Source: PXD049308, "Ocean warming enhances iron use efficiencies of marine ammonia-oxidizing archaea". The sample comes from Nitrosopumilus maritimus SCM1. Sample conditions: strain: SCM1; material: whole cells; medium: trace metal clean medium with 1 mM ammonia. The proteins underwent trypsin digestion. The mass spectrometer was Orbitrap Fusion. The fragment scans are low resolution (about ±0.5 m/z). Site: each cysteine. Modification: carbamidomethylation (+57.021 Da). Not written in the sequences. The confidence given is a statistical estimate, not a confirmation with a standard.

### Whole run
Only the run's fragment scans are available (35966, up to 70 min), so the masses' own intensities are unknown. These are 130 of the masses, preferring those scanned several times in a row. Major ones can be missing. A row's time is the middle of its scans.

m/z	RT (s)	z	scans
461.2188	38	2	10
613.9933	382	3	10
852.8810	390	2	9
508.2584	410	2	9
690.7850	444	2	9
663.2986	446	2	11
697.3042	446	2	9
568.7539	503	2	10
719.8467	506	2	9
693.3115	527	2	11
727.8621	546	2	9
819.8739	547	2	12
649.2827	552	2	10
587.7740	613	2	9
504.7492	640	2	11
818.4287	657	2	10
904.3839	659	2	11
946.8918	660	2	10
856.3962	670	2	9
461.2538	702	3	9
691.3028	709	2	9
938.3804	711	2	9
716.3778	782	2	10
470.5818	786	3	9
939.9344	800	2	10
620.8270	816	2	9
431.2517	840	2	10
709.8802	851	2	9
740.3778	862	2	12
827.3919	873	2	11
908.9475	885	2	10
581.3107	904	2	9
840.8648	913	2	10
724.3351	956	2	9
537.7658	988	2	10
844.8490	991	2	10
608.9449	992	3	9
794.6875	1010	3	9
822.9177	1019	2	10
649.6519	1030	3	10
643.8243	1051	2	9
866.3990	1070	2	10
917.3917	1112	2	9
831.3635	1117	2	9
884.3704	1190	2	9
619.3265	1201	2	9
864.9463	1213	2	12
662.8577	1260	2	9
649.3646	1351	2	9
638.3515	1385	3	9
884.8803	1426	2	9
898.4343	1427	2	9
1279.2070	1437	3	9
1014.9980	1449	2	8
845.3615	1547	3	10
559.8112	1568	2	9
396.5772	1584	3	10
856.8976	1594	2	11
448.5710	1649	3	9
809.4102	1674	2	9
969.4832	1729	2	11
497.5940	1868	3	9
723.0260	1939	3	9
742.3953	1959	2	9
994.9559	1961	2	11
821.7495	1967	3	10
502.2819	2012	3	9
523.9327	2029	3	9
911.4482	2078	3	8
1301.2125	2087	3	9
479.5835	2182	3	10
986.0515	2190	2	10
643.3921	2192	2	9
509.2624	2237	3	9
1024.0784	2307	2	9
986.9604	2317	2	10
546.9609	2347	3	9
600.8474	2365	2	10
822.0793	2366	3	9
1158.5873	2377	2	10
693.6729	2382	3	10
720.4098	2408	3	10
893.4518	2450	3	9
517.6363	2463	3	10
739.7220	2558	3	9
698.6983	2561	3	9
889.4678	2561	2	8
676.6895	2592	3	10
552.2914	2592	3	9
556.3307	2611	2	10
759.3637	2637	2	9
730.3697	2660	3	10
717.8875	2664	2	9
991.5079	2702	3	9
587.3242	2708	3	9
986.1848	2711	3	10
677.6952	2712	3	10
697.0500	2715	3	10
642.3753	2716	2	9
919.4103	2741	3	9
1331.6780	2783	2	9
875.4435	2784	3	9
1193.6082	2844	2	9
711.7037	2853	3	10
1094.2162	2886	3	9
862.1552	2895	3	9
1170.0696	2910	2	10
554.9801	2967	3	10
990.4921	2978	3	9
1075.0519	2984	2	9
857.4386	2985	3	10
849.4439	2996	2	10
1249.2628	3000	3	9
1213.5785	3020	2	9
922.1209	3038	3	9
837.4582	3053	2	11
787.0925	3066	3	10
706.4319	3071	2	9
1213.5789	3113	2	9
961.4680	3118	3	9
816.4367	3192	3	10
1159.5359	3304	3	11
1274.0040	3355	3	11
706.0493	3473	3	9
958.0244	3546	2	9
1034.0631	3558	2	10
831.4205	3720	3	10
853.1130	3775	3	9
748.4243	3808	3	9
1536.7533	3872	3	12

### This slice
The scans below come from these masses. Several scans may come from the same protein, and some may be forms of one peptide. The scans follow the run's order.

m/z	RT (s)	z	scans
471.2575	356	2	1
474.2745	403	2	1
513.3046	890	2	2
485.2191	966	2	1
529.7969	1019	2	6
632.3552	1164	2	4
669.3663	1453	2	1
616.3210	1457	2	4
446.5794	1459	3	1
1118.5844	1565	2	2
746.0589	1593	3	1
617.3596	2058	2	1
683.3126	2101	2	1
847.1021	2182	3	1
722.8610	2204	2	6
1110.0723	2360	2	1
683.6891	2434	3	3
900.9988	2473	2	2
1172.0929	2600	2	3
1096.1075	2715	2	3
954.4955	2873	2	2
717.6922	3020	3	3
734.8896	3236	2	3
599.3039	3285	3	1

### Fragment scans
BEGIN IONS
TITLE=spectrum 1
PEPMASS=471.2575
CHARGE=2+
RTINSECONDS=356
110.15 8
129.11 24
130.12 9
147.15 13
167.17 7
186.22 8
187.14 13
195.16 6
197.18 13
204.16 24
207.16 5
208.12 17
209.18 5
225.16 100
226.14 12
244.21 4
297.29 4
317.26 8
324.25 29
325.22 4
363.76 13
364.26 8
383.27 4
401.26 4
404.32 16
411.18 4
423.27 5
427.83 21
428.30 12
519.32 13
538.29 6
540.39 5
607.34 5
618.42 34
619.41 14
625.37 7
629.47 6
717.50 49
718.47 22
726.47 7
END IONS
Peak annotations: 225.16 (b2), 717.50 (y7), 618.42 (y6), 324.25 (b3), 129.11 (y1-H2O), 204.16 (y2), 718.47 (y7 isotope), 427.83 (y8++), 208.12 (b2-NH3), 404.32 (y4), 619.41 (y6 isotope), 197.18 (a2), 147.15 (y1), 519.32 (y5), 187.14 (y2-NH3), 186.22 (y2-H2O), 110.15 (immonium H), 317.26 (y3), 625.37 (b6), 538.29 (b5), 607.34 (b6-H2O), 423.27 (b4), 207.16 (b2-H2O)
Rank 1: SHVVDSLGK
Certainty: 0.99

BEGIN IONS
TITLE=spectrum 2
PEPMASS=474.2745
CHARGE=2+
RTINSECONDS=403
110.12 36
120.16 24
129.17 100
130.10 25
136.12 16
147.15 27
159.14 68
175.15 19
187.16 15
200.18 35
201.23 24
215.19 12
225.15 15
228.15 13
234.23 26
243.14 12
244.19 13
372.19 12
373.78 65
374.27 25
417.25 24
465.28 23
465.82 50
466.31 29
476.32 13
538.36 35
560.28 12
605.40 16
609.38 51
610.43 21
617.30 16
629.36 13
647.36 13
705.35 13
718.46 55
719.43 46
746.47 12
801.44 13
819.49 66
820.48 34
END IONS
Peak annotations: 129.17 (y1-H2O), 819.49 (y7), 718.46 (y6), 820.48 (y7 isotope), 147.15 (y1), 234.23 (y2), 465.28 (parent-H2O++), 605.40 (y5), 801.44 (b7), 476.32 (y4)
Rank 1: KTLEELSK
Certainty: 0.99

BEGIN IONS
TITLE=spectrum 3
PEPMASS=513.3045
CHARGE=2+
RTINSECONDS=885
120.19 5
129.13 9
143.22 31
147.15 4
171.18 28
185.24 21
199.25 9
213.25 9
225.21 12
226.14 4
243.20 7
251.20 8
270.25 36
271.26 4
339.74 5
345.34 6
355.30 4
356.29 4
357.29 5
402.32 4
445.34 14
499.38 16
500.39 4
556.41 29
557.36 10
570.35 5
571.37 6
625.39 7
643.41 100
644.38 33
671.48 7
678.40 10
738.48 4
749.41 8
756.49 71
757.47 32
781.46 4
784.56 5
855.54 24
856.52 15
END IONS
Peak annotations: 643.41 (y7), 756.49 (y8), 270.25 (b3), 644.38 (y7 isotope), 757.47 (y8 isotope), 143.22 (a2), 556.41 (y6), 171.18 (b2), 855.54 (y9), 499.38 (y5), 856.52 (y9 isotope), 557.36 (y6 isotope), 129.13 (y1-H2O), 625.39 (y7-H2O), 345.34 (y3), 738.48 (y8-H2O), 402.32 (y4), 355.30 (a4), 500.39 (y5 isotope), 147.15 (y1)
Rank 1: GLVISGPGPTK
Certainty: 0.99

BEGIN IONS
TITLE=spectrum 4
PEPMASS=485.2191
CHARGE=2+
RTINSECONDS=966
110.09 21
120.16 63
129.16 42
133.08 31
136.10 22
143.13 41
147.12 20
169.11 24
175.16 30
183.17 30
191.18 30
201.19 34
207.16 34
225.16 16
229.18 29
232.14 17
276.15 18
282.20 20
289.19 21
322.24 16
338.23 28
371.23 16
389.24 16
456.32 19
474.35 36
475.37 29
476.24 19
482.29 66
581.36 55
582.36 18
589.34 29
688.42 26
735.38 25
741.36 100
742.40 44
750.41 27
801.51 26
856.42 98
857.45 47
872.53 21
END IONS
Peak annotations: 741.36 (y5), 856.42 (y6), 482.29 (y3), 120.16 (immonium F), 581.36 (y4), 857.45 (y6 isotope), 742.40 (y5 isotope), 201.19 (a2), 175.16 (y1), 229.18 (b2), 582.36 (y4 isotope), 322.24 (y2), 389.24 (b3), 371.23 (b3-H2O)
Rank 1: LDCVCFR
Certainty: 0.99

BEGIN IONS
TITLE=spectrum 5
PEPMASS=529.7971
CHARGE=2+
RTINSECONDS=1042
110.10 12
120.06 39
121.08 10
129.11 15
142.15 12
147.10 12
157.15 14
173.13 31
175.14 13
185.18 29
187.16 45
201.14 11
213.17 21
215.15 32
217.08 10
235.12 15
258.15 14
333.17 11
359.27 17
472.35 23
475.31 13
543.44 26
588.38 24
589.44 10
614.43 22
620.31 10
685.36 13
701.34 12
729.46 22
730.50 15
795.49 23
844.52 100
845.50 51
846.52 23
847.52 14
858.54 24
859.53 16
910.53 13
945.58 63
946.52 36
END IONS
Peak annotations: 844.52 (y8), 945.58 (y9), 845.50 (y8 isotope), 187.16 (a2), 946.52 (y9 isotope), 215.15 (b2), 543.44 (y5), 472.35 (y4), 614.43 (y6), 729.46 (y7), 359.27 (y3), 157.15 (y1-H2O), 175.14 (y1)
Rank 1: ITDDAAIAIR
Certainty: 0.99

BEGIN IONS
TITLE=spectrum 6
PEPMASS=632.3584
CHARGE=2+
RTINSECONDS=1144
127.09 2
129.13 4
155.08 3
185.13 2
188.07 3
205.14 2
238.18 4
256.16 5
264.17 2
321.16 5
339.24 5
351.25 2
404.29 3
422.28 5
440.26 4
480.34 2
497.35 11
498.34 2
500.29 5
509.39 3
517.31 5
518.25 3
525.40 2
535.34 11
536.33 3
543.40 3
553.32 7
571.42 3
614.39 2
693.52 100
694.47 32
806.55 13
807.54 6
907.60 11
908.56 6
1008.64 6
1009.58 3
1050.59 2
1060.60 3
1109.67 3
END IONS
Peak annotations: 693.52 (y7), 694.47 (y7 isotope), 806.55 (y8), 497.35 (y5), 907.60 (y9), 553.32 (b6-H2O), 807.54 (y8 isotope), 1008.64 (y10), 908.56 (y9 isotope), 339.24 (b4-H2O), 256.16 (b3), 440.26 (b5-H2O), 238.18 (b3-H2O), 1109.67 (y11), 1009.58 (y10 isotope), 155.08 (b2), 543.40 (a6), 571.42 (b6), 498.34 (y5 isotope), 127.09 (a2), 480.34 (y5-NH3)
Rank 1: GPTTTIPVPGAPR
Certainty: 0.99

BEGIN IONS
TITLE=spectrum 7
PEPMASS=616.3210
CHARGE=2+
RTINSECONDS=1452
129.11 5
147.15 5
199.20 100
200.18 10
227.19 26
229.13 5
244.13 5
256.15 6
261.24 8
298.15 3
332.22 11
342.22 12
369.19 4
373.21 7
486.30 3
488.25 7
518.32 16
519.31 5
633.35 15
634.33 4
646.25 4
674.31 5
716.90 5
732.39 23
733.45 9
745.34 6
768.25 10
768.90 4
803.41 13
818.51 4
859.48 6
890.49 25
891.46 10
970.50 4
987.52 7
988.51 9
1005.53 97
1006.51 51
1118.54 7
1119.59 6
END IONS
Peak annotations: 199.20 (a2), 1005.53 (y9), 1006.51 (y9 isotope), 227.19 (b2), 890.49 (y8), 732.39 (y6), 518.32 (y4), 633.35 (y5), 803.41 (y7), 342.22 (b3), 332.22 (y3), 891.46 (y8 isotope), 988.51 (y9-NH3), 733.45 (y6 isotope), 261.24 (y2), 987.52 (y9-H2O), 1118.54 (y10), 1119.59 (y10 isotope), 129.11 (y1-H2O), 147.15 (y1), 519.31 (y4 isotope), 244.13 (y2-NH3), 634.33 (y5 isotope)
Rank 1: LIDSAVDWANK
Certainty: 0.99

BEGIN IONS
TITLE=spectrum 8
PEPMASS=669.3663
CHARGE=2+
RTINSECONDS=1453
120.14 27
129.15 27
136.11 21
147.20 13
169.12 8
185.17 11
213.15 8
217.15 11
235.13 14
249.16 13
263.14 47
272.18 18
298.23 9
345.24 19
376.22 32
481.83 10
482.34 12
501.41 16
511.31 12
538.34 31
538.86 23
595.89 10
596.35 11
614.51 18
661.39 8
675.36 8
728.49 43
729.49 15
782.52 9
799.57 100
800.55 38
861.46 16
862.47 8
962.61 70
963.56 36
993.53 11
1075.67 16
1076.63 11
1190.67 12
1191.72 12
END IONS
Peak annotations: 799.57 (y7), 962.61 (y8), 263.14 (b2), 728.49 (y6), 800.55 (y7 isotope), 963.56 (y8 isotope), 376.22 (b3), 538.34 (y9++), 129.15 (y1-H2O), 136.11 (immonium Y), 345.24 (y3), 614.51 (y5), 501.41 (y4), 1075.67 (y9), 729.49 (y6 isotope), 235.13 (a2), 147.20 (y1), 511.31 (a4), 1190.67 (y10), 993.53 (b8), 1076.63 (y9 isotope), 595.89 (y10++), 481.83 (y8++), 782.52 (y7-NH3)
Rank 1: FDLYANIRPTK
Certainty: 0.99

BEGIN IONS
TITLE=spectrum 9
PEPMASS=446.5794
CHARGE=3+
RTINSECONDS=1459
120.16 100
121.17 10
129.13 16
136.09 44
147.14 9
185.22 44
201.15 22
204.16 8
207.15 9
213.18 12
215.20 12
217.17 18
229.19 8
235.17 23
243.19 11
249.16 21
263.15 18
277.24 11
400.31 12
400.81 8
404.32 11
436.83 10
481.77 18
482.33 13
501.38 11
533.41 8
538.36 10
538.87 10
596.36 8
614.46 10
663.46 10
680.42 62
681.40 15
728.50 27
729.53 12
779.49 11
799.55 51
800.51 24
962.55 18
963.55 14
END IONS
Same neutral mass as scan 8, in a different charge state and at about the same time. Recurring here: that scan's y1, y4, y5, y6, y7, y8, y8++ and y9++.
Peak annotations: 120.16 (immonium F), 799.55 (y7), 136.09 (immonium Y), 728.50 (y6), 800.51 (y7 isotope), 235.17 (a2), 962.55 (y8), 263.15 (b2), 481.77 (y8++), 129.13 (y1-H2O), 963.55 (y8 isotope), 729.53 (y6 isotope), 400.31 (y7++), 501.38 (y4), 614.46 (y5), 538.36 (y9++), 147.14 (y1)
Rank 1: FDLYANIRPTK
Certainty: 0.99

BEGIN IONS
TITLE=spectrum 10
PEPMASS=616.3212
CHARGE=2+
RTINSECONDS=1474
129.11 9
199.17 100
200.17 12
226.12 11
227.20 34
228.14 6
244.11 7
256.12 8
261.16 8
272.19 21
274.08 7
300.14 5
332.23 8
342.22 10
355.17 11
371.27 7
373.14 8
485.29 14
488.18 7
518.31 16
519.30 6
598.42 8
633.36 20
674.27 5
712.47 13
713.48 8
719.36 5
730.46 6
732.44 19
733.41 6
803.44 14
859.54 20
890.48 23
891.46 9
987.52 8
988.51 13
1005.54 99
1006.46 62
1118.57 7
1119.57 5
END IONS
Same precursor as scan 7 and at about the same time. Recurring here: scan 7's y3, y4, y5, y6, y7, y8, y9 and y10.
Peak annotations: 199.17 (a2), 1005.54 (y9), 1006.46 (y9 isotope), 227.20 (b2), 890.48 (y8), 633.36 (y5), 732.44 (y6), 518.31 (y4), 803.44 (y7), 988.51 (y9-NH3), 342.22 (b3), 129.11 (y1-H2O), 891.46 (y8 isotope), 987.52 (y9-H2O), 332.23 (y3), 261.16 (y2), 1118.57 (y10), 244.11 (y2-NH3), 519.30 (y4 isotope), 733.41 (y6 isotope), 1119.57 (y10 isotope)
Rank 1: LIDSAVDWANK
Certainty: 0.99

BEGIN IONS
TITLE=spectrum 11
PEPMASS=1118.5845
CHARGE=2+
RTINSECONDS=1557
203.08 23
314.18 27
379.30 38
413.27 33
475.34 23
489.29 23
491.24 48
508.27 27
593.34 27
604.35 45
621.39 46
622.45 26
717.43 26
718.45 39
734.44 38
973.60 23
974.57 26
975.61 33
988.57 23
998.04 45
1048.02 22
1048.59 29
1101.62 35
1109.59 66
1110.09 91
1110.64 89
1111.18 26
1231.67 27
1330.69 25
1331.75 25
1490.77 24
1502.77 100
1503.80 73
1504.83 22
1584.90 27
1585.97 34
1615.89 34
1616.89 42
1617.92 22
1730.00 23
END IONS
Peak annotations: 1502.77 (y14), 1503.80 (y14 isotope), 1109.59 (parent-H2O++), 491.24 (b4-NH3), 621.39 (b5), 998.04 (y18++), 604.35 (b5-NH3), 1616.89 (y15 isotope), 718.45 (y7), 379.30 (b3), 734.44 (b6), 1615.89 (y15), 975.61 (y9), 593.34 (a5), 508.27 (b4), 1231.67 (y11), 717.43 (b6-NH3), 1490.77 (a13), 1730.00 (b16-H2O), 489.29 (y4), 988.57 (b9-NH3)
Rank 1: QLHEIIGTLQQEQGTADNIK
Certainty: 0.99

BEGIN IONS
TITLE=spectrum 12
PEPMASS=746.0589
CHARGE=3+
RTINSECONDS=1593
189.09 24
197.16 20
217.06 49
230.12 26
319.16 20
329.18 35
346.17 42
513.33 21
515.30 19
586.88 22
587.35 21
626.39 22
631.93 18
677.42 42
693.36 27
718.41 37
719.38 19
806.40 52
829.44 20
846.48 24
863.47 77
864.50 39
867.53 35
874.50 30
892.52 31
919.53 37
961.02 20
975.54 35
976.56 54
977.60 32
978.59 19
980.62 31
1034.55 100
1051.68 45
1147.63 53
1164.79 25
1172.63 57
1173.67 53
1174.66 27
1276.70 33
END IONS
Peak annotations: 718.41 (y7), 975.54 (y9), 892.52 (b8), 874.50 (b16++ or b8-H2O), 846.48 (y8), 829.44 (y8-NH3), 719.38 (y7 isotope)
Rank 1: QLHEIIGTLQQEQGTADNIK
Certainty: 0.90

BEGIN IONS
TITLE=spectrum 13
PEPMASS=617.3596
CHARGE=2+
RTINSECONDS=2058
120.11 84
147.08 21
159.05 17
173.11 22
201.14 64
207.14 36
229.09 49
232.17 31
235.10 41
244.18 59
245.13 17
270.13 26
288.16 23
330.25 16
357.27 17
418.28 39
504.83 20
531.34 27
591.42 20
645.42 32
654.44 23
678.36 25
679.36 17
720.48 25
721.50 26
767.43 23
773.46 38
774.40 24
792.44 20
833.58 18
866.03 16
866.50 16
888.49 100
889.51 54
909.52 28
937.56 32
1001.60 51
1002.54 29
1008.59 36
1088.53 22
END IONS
Peak annotations: 244.18 (y2), 270.13 (b3-H2O), 720.48 (y6), 288.16 (b3), 147.08 (y1), 833.58 (y7), 357.27 (y3), 159.05 (b2)
Rank 1: GTELITVYIPK
Certainty: 0.90

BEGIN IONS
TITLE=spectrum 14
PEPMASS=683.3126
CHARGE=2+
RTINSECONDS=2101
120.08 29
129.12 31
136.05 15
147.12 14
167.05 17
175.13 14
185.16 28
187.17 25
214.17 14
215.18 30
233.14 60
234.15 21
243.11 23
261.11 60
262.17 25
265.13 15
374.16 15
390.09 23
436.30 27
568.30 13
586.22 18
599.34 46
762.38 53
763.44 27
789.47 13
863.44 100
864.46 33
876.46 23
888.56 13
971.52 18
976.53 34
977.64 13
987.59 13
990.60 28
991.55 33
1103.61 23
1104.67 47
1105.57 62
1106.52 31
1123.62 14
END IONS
Peak annotations: 863.44 (y6), 1105.57 (y8), 261.11 (b2), 233.14 (a2), 762.38 (y5), 599.34 (y4), 976.53 (y7), 864.46 (y6 isotope), 1106.52 (y8 isotope), 120.08 (immonium F), 436.30 (y3), 763.44 (y5 isotope), 243.11 (b2-H2O), 390.09 (b3), 586.22 (b5-H2O), 136.05 (immonium Y), 175.13 (y1), 977.64 (y7 isotope)
Rank 1: EMELTYYFNR
Certainty: 0.99

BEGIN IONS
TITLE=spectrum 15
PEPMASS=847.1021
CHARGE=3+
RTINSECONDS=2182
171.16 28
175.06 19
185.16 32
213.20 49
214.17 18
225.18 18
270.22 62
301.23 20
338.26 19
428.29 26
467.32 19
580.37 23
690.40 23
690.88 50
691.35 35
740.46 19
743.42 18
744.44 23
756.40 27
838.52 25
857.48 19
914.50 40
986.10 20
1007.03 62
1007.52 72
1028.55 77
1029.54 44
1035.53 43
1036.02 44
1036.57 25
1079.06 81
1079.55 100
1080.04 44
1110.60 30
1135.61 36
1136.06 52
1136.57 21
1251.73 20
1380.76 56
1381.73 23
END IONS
Peak annotations: 1079.06 (y19++), 1028.55 (y8), 270.22 (b3), 1007.03 (y17++), 1380.76 (b14-H2O), 1136.06 (y20++), 690.88 (y18+++ or b14-H2O++), 1029.54 (y8 isotope), 1035.53 (y18++), 914.50 (y7), 171.16 (b2), 756.40 (b15++), 1381.73 (b14-H2O isotope), 580.37 (y4), 1251.73 (b13), 857.48 (y6), 338.26 (y2), 467.32 (y3), 175.06 (y1), 743.42 (y5)
Rank 1: GLVISGPGPTKEDFINGNYLEYR
Certainty: 0.99

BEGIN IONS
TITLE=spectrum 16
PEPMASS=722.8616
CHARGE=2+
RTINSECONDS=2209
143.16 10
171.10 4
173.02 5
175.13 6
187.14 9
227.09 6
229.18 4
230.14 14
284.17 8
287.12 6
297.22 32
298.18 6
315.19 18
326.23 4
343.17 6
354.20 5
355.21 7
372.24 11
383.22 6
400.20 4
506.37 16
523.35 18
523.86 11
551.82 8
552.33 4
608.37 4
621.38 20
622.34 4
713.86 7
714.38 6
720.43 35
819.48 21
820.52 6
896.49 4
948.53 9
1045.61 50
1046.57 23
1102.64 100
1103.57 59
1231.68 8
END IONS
Peak annotations: 1102.64 (y10), 1103.57 (y10 isotope), 1045.61 (y9), 720.43 (y6), 1046.57 (y9 isotope), 819.48 (y7), 621.38 (y5), 315.19 (a4), 523.35 (y9++), 506.37 (y4), 230.14 (b3), 372.24 (a5), 948.53 (y8), 551.82 (y10++), 713.86 (parent-H2O++), 820.52 (y7 isotope), 383.22 (b5-NH3), 343.17 (b4), 175.13 (y1), 173.02 (b2), 622.34 (y5 isotope), 326.23 (b4-NH3), 400.20 (b5)
Rank 1: GDGIGPEVVDSMLR
Certainty: 0.99

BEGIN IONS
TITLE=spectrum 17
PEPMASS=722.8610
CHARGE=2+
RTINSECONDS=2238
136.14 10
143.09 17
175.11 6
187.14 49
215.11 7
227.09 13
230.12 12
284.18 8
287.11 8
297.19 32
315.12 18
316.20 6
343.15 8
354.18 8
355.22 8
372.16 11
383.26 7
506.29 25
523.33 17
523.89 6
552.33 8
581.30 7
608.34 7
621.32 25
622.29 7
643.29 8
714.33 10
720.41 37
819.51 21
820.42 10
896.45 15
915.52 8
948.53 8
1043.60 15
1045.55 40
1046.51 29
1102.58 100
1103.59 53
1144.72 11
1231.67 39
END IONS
Same precursor as scan 16 and at about the same time. Recurring here: scan 16's y4, y5, y6, y7, y8, y9, y9++ and y10.
Peak annotations: 1102.58 (y10), 1103.59 (y10 isotope), 1045.55 (y9), 720.41 (y6), 1046.51 (y9 isotope), 621.32 (y5), 506.29 (y4), 819.51 (y7), 315.12 (a4), 523.33 (y9++), 230.12 (b3), 372.16 (a5), 820.42 (y7 isotope), 343.15 (b4), 948.53 (y8), 622.29 (y5 isotope), 383.26 (b5-NH3), 175.11 (y1)
Rank 1: GDGIGPEVVDSMLR
Certainty: 0.99

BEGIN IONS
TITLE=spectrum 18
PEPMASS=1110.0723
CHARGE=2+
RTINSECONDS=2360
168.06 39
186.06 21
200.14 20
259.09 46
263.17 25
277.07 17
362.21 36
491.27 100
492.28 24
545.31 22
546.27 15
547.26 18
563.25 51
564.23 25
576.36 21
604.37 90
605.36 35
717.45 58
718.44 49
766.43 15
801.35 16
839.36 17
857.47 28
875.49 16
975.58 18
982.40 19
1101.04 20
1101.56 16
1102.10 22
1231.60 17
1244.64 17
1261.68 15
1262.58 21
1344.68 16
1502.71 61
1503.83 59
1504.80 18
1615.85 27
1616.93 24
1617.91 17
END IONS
Compared with scan 11, this peptide measures about 17.02 Da lighter. Shared peaks include that scan's y7, y9, y11, y14 and y15. Moved by the same mass: scan 11's b3 to 362.21, b4 to 491.27, b5 to 604.37, b6 to 717.45.
Peak annotations: 491.27 (b4), 604.37 (b5), 1502.71 (y14), 1503.83 (y14 isotope), 717.45 (b6), 718.44 (y7), 362.21 (b3), 605.36 (b5 isotope), 857.47 (b8-H2O), 1615.85 (y15), 1616.93 (y15 isotope), 492.28 (b4 isotope), 576.36 (a5), 1101.04 (parent-H2O++), 975.58 (y9), 1244.64 (b11), 1231.60 (y11), 875.49 (b8), 1344.68 (y12)
Rank 1: (-17.03)-QLHEIIGTLQQEQGTADNIK
Certainty: 0.90

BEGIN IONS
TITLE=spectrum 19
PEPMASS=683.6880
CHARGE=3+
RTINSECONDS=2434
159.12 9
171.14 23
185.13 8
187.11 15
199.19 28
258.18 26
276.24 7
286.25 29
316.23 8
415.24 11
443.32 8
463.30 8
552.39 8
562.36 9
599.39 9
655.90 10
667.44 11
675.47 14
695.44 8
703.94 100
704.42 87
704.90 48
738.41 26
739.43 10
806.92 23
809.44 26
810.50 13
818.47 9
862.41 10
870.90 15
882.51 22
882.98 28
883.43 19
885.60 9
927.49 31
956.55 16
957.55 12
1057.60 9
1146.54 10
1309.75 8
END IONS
Peak annotations: 703.94 (y11++), 286.25 (b2), 258.18 (a2), 882.51 (y14++), 415.24 (b3), 159.12 (immonium W), 1309.75 (y10)
Rank 1: VWEIDPPKDLNQYLYR
Certainty: 0.90

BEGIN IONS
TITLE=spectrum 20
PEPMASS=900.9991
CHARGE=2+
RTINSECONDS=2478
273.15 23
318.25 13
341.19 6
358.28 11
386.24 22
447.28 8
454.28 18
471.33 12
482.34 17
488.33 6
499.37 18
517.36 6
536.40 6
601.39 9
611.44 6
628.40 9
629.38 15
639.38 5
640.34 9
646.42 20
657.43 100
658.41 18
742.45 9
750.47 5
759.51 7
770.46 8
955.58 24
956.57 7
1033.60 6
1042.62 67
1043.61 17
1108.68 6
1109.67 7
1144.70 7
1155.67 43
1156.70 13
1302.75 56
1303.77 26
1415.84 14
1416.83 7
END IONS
Peak annotations: 657.43 (y6), 1042.62 (y10), 1302.75 (y12), 1155.67 (y11), 1303.77 (y12 isotope), 955.58 (y9), 273.15 (b3), 386.24 (b4), 646.42 (b6), 658.41 (y6 isotope), 499.37 (b5), 1043.61 (y10 isotope), 482.34 (b5-NH3), 629.38 (b6-NH3), 1415.84 (y13), 318.25 (y3), 1156.70 (y11 isotope), 471.33 (a5), 358.28 (a4), 628.40 (b6-H2O), 742.45 (b7-NH3), 640.34 (y6-NH3), 770.46 (y7), 447.28 (y4), 759.51 (b7), 956.57 (y9 isotope), 1144.70 (b11), 1416.83 (y13 isotope), 639.38 (y6-H2O)
Rank 1: TGNLLFISGQIPLENGK
Certainty: 0.99

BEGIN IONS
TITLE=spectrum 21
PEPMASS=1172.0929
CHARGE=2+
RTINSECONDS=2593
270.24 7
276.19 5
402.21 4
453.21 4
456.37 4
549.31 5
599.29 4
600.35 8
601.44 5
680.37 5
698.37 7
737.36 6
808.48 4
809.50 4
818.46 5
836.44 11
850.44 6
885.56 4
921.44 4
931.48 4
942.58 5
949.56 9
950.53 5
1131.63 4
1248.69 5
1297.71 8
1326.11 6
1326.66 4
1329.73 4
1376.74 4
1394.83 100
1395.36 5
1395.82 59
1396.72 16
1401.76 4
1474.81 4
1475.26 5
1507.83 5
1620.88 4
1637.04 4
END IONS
Peak annotations: 1394.83 (y14), 836.44 (b8), 949.56 (b9), 600.35 (y6-H2O), 1297.71 (y13), 270.24 (b3), 737.36 (a7), 942.58 (y10), 680.37 (a6), 950.53 (b9 isotope), 1507.83 (y15), 931.48 (b9-H2O), 456.37 (y4-H2O), 1376.74 (y14-H2O), 885.56 (y9), 809.50 (y17-H2O++), 921.44 (a9), 808.48 (a8), 1401.76 (b13)
Rank 1: GLVMFCGALPPEEGGPLGSEVVK
Certainty: 0.90

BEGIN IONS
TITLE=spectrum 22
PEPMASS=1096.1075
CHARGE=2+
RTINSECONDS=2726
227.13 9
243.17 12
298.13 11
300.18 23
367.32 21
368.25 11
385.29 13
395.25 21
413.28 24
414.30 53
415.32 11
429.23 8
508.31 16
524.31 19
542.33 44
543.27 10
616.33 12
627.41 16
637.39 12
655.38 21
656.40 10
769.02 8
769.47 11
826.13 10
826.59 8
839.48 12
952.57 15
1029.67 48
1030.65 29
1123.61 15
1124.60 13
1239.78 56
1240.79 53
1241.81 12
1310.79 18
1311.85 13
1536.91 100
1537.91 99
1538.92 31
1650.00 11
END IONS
Peak annotations: 1536.91 (y15), 1537.91 (y15 isotope), 1239.78 (y12), 1240.79 (y12 isotope), 414.30 (y4), 1029.67 (y10), 542.33 (b5), 1030.65 (y10 isotope), 413.28 (b4), 300.18 (b3), 395.25 (b4-H2O), 655.38 (b6), 524.31 (b5-H2O), 1310.79 (y13), 627.41 (a6), 952.57 (b9), 1311.85 (y13 isotope), 385.29 (a4), 637.39 (b6-H2O), 243.17 (b2), 1650.00 (y16), 415.32 (y4 isotope), 543.27 (b5 isotope), 656.40 (b6 isotope), 769.02 (y15++)
Rank 1: ELGIELPEAPIPAGNYIPAVK
Certainty: 0.90

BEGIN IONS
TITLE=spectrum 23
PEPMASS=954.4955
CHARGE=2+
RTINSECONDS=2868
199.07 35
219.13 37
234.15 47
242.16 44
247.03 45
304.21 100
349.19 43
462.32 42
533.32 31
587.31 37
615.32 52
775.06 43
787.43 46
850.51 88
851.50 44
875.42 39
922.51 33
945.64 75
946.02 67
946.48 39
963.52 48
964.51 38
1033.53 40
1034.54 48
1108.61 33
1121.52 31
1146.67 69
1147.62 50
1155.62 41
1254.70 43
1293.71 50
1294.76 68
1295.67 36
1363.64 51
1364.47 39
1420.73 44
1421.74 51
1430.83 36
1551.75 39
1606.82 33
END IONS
Peak annotations: 850.51 (y8), 945.64 (parent-H2O++), 963.52 (y9), 234.15 (y2), 247.03 (b2), 851.50 (y8 isotope), 1420.73 (y13), 775.06 (y14++), 349.19 (y3), 462.32 (y4), 964.51 (y9 isotope), 219.13 (a2), 533.32 (y5)
Rank 1: DMLKDDNLIGFLAIDSK
Certainty: 0.99

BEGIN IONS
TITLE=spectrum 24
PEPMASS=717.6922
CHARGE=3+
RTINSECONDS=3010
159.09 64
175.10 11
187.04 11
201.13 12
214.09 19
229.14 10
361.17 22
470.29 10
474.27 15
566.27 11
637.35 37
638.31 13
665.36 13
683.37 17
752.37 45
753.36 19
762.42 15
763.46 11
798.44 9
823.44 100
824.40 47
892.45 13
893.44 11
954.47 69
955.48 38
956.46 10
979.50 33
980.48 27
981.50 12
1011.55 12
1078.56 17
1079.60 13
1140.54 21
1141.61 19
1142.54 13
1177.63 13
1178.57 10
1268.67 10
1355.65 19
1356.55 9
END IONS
Peak annotations: 823.44 (y7), 954.47 (y8), 159.09 (immonium W), 824.40 (y7 isotope), 752.37 (y6), 955.48 (y8 isotope), 637.35 (y5), 361.17 (y3), 1140.54 (y9), 214.09 (b2), 1355.65 (y12), 753.36 (y6 isotope), 1141.61 (y9 isotope), 683.37 (b7), 474.27 (y4), 638.31 (y5 isotope), 1011.55 (b11), 566.27 (b6-H2O), 175.10 (y1), 1268.67 (y11), 1356.55 (y12 isotope)
Rank 1: VNPTATVLSGAWMADYLGER
Certainty: 0.99

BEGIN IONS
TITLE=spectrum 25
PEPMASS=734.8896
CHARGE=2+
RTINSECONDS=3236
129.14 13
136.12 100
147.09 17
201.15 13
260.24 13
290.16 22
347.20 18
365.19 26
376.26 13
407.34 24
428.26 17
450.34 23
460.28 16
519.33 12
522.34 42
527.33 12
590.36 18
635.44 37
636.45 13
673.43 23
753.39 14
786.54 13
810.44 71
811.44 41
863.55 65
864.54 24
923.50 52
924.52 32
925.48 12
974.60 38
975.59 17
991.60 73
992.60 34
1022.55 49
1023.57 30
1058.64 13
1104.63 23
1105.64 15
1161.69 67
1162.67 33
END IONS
Peak annotations: 136.12 (immonium Y), 991.60 (y8), 1161.69 (y10), 863.55 (y7), 522.34 (y4), 974.60 (y8-NH3), 635.44 (y5), 992.60 (y8 isotope), 1162.67 (y10 isotope), 365.19 (b4), 864.54 (y7 isotope), 407.34 (y3), 1104.63 (y9), 450.34 (a5), 290.16 (b3-H2O), 347.20 (b4-H2O), 147.09 (y1), 975.59 (y8-NH3 isotope), 460.28 (b5-H2O), 1105.64 (y9 isotope), 636.45 (y5 isotope), 129.14 (y1-H2O), 260.24 (y2)
Rank 1: GSYGLQEVIDFLK
Certainty: 0.99

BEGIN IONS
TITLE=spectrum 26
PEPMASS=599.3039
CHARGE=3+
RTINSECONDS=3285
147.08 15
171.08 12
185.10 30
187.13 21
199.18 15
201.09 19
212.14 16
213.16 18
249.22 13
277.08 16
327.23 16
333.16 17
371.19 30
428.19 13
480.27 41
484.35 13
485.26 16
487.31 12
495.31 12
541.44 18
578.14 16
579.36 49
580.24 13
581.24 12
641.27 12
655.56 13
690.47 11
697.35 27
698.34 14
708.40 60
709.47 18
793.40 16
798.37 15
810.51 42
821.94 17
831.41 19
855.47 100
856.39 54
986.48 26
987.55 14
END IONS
Peak annotations: 855.47 (y7), 708.40 (y6), 856.39 (y7 isotope), 579.36 (y5), 810.51 (b8), 480.27 (y4), 185.10 (a2), 697.35 (b7), 986.48 (y8), 541.44 (y9-H2O++), 709.47 (y6 isotope), 213.16 (b2), 333.16 (y3), 793.40 (b8-NH3), 327.23 (b3), 147.08 (y1), 698.34 (b7 isotope), 987.55 (y8 isotope), 428.19 (y7++), 580.24 (y5 isotope), 495.31 (b5), 690.47 (y6-H2O)
Rank 1: VINPASDLMFEVFGEK
Certainty: 0.99

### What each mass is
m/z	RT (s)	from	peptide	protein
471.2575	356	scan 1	SHVVDSLGK	prf1
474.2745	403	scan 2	KTLEELSK	prf1
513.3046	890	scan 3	GLVISGPGPTK	prf1
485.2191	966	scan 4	LDCVCFR	Isocitrate dehydrogenase (NAD(+)) (A9A2N6)
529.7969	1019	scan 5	ITDDAAIAIR	Isocitrate dehydrogenase (NAD(+)) (A9A2N6)
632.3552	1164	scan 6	GPTTTIPVPGAPR	Isocitrate dehydrogenase (NAD(+)) (A9A2N6)
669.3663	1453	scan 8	FDLYANIRPTK	Isocitrate dehydrogenase (NAD(+)) (A9A2N6)
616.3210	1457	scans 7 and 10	LIDSAVDWANK	Isocitrate dehydrogenase (NAD(+)) (A9A2N6)
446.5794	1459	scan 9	FDLYANIRPTK	Isocitrate dehydrogenase (NAD(+)) (A9A2N6)
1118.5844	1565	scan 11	QLHEIIGTLQQEQGTADNIK	prf1
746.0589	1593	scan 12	QLHEIIGTLQQEQGTADNIK	prf1
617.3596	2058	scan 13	GTELITVYIPK	prf1
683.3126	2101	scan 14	EMELTYYFNR	prf1
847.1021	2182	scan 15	GLVISGPGPTKEDFINGNYLEYR	prf1
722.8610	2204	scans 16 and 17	GDGIGPEVVDSMLR	Isocitrate dehydrogenase (NAD(+)) (A9A2N6)
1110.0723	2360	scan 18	(-17.03)-QLHEIIGTLQQEQGTADNIK	prf1
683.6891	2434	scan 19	VWEIDPPKDLNQYLYR	prf1
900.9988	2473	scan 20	TGNLLFISGQIPLENGK	Endoribonuclease L-PSP (A9A4L0)
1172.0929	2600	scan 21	GLVMFCGALPPEEGGPLGSEVVK	prf1
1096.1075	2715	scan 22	ELGIELPEAPIPAGNYIPAVK	Endoribonuclease L-PSP (A9A4L0)
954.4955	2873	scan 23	DMLKDDNLIGFLAIDSK	prf1
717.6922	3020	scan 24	VNPTATVLSGAWMADYLGER	Isocitrate dehydrogenase (NAD(+)) (A9A2N6)
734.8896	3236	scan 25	GSYGLQEVIDFLK	prf1
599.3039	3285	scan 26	VINPASDLMFEVFGEK	Endoribonuclease L-PSP (A9A4L0)

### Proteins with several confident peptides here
- Scans 1, 2, 3, 11, 12, 13, 14, 15, 18, 19, 21, 23 and 25: 11 peptides of Peptide chain release factor subunit 1 (prf1, A9A1E3). These scans cover residues 19-26, 31-41, 44-63, 69-77, 92-130, 142-158, 199-208, 225-247 and 303-315 of its 426 residues.
- Scans 4, 5, 6, 7, 8, 9, 10, 16, 17 and 24: 7 peptides of Isocitrate dehydrogenase (NAD(+)) (Nmar_1379, A9A2N6). These scans cover residues 10-23, 72-84, 94-104, 115-121, 135-144, 154-164 and 277-296 of its 343 residues.
- Scans 20, 22 and 26: 3 peptides of Endoribonuclease L-PSP (Nmar_1092, A9A4L0). These scans cover residues 8-45 and 107-122 of its 151 residues.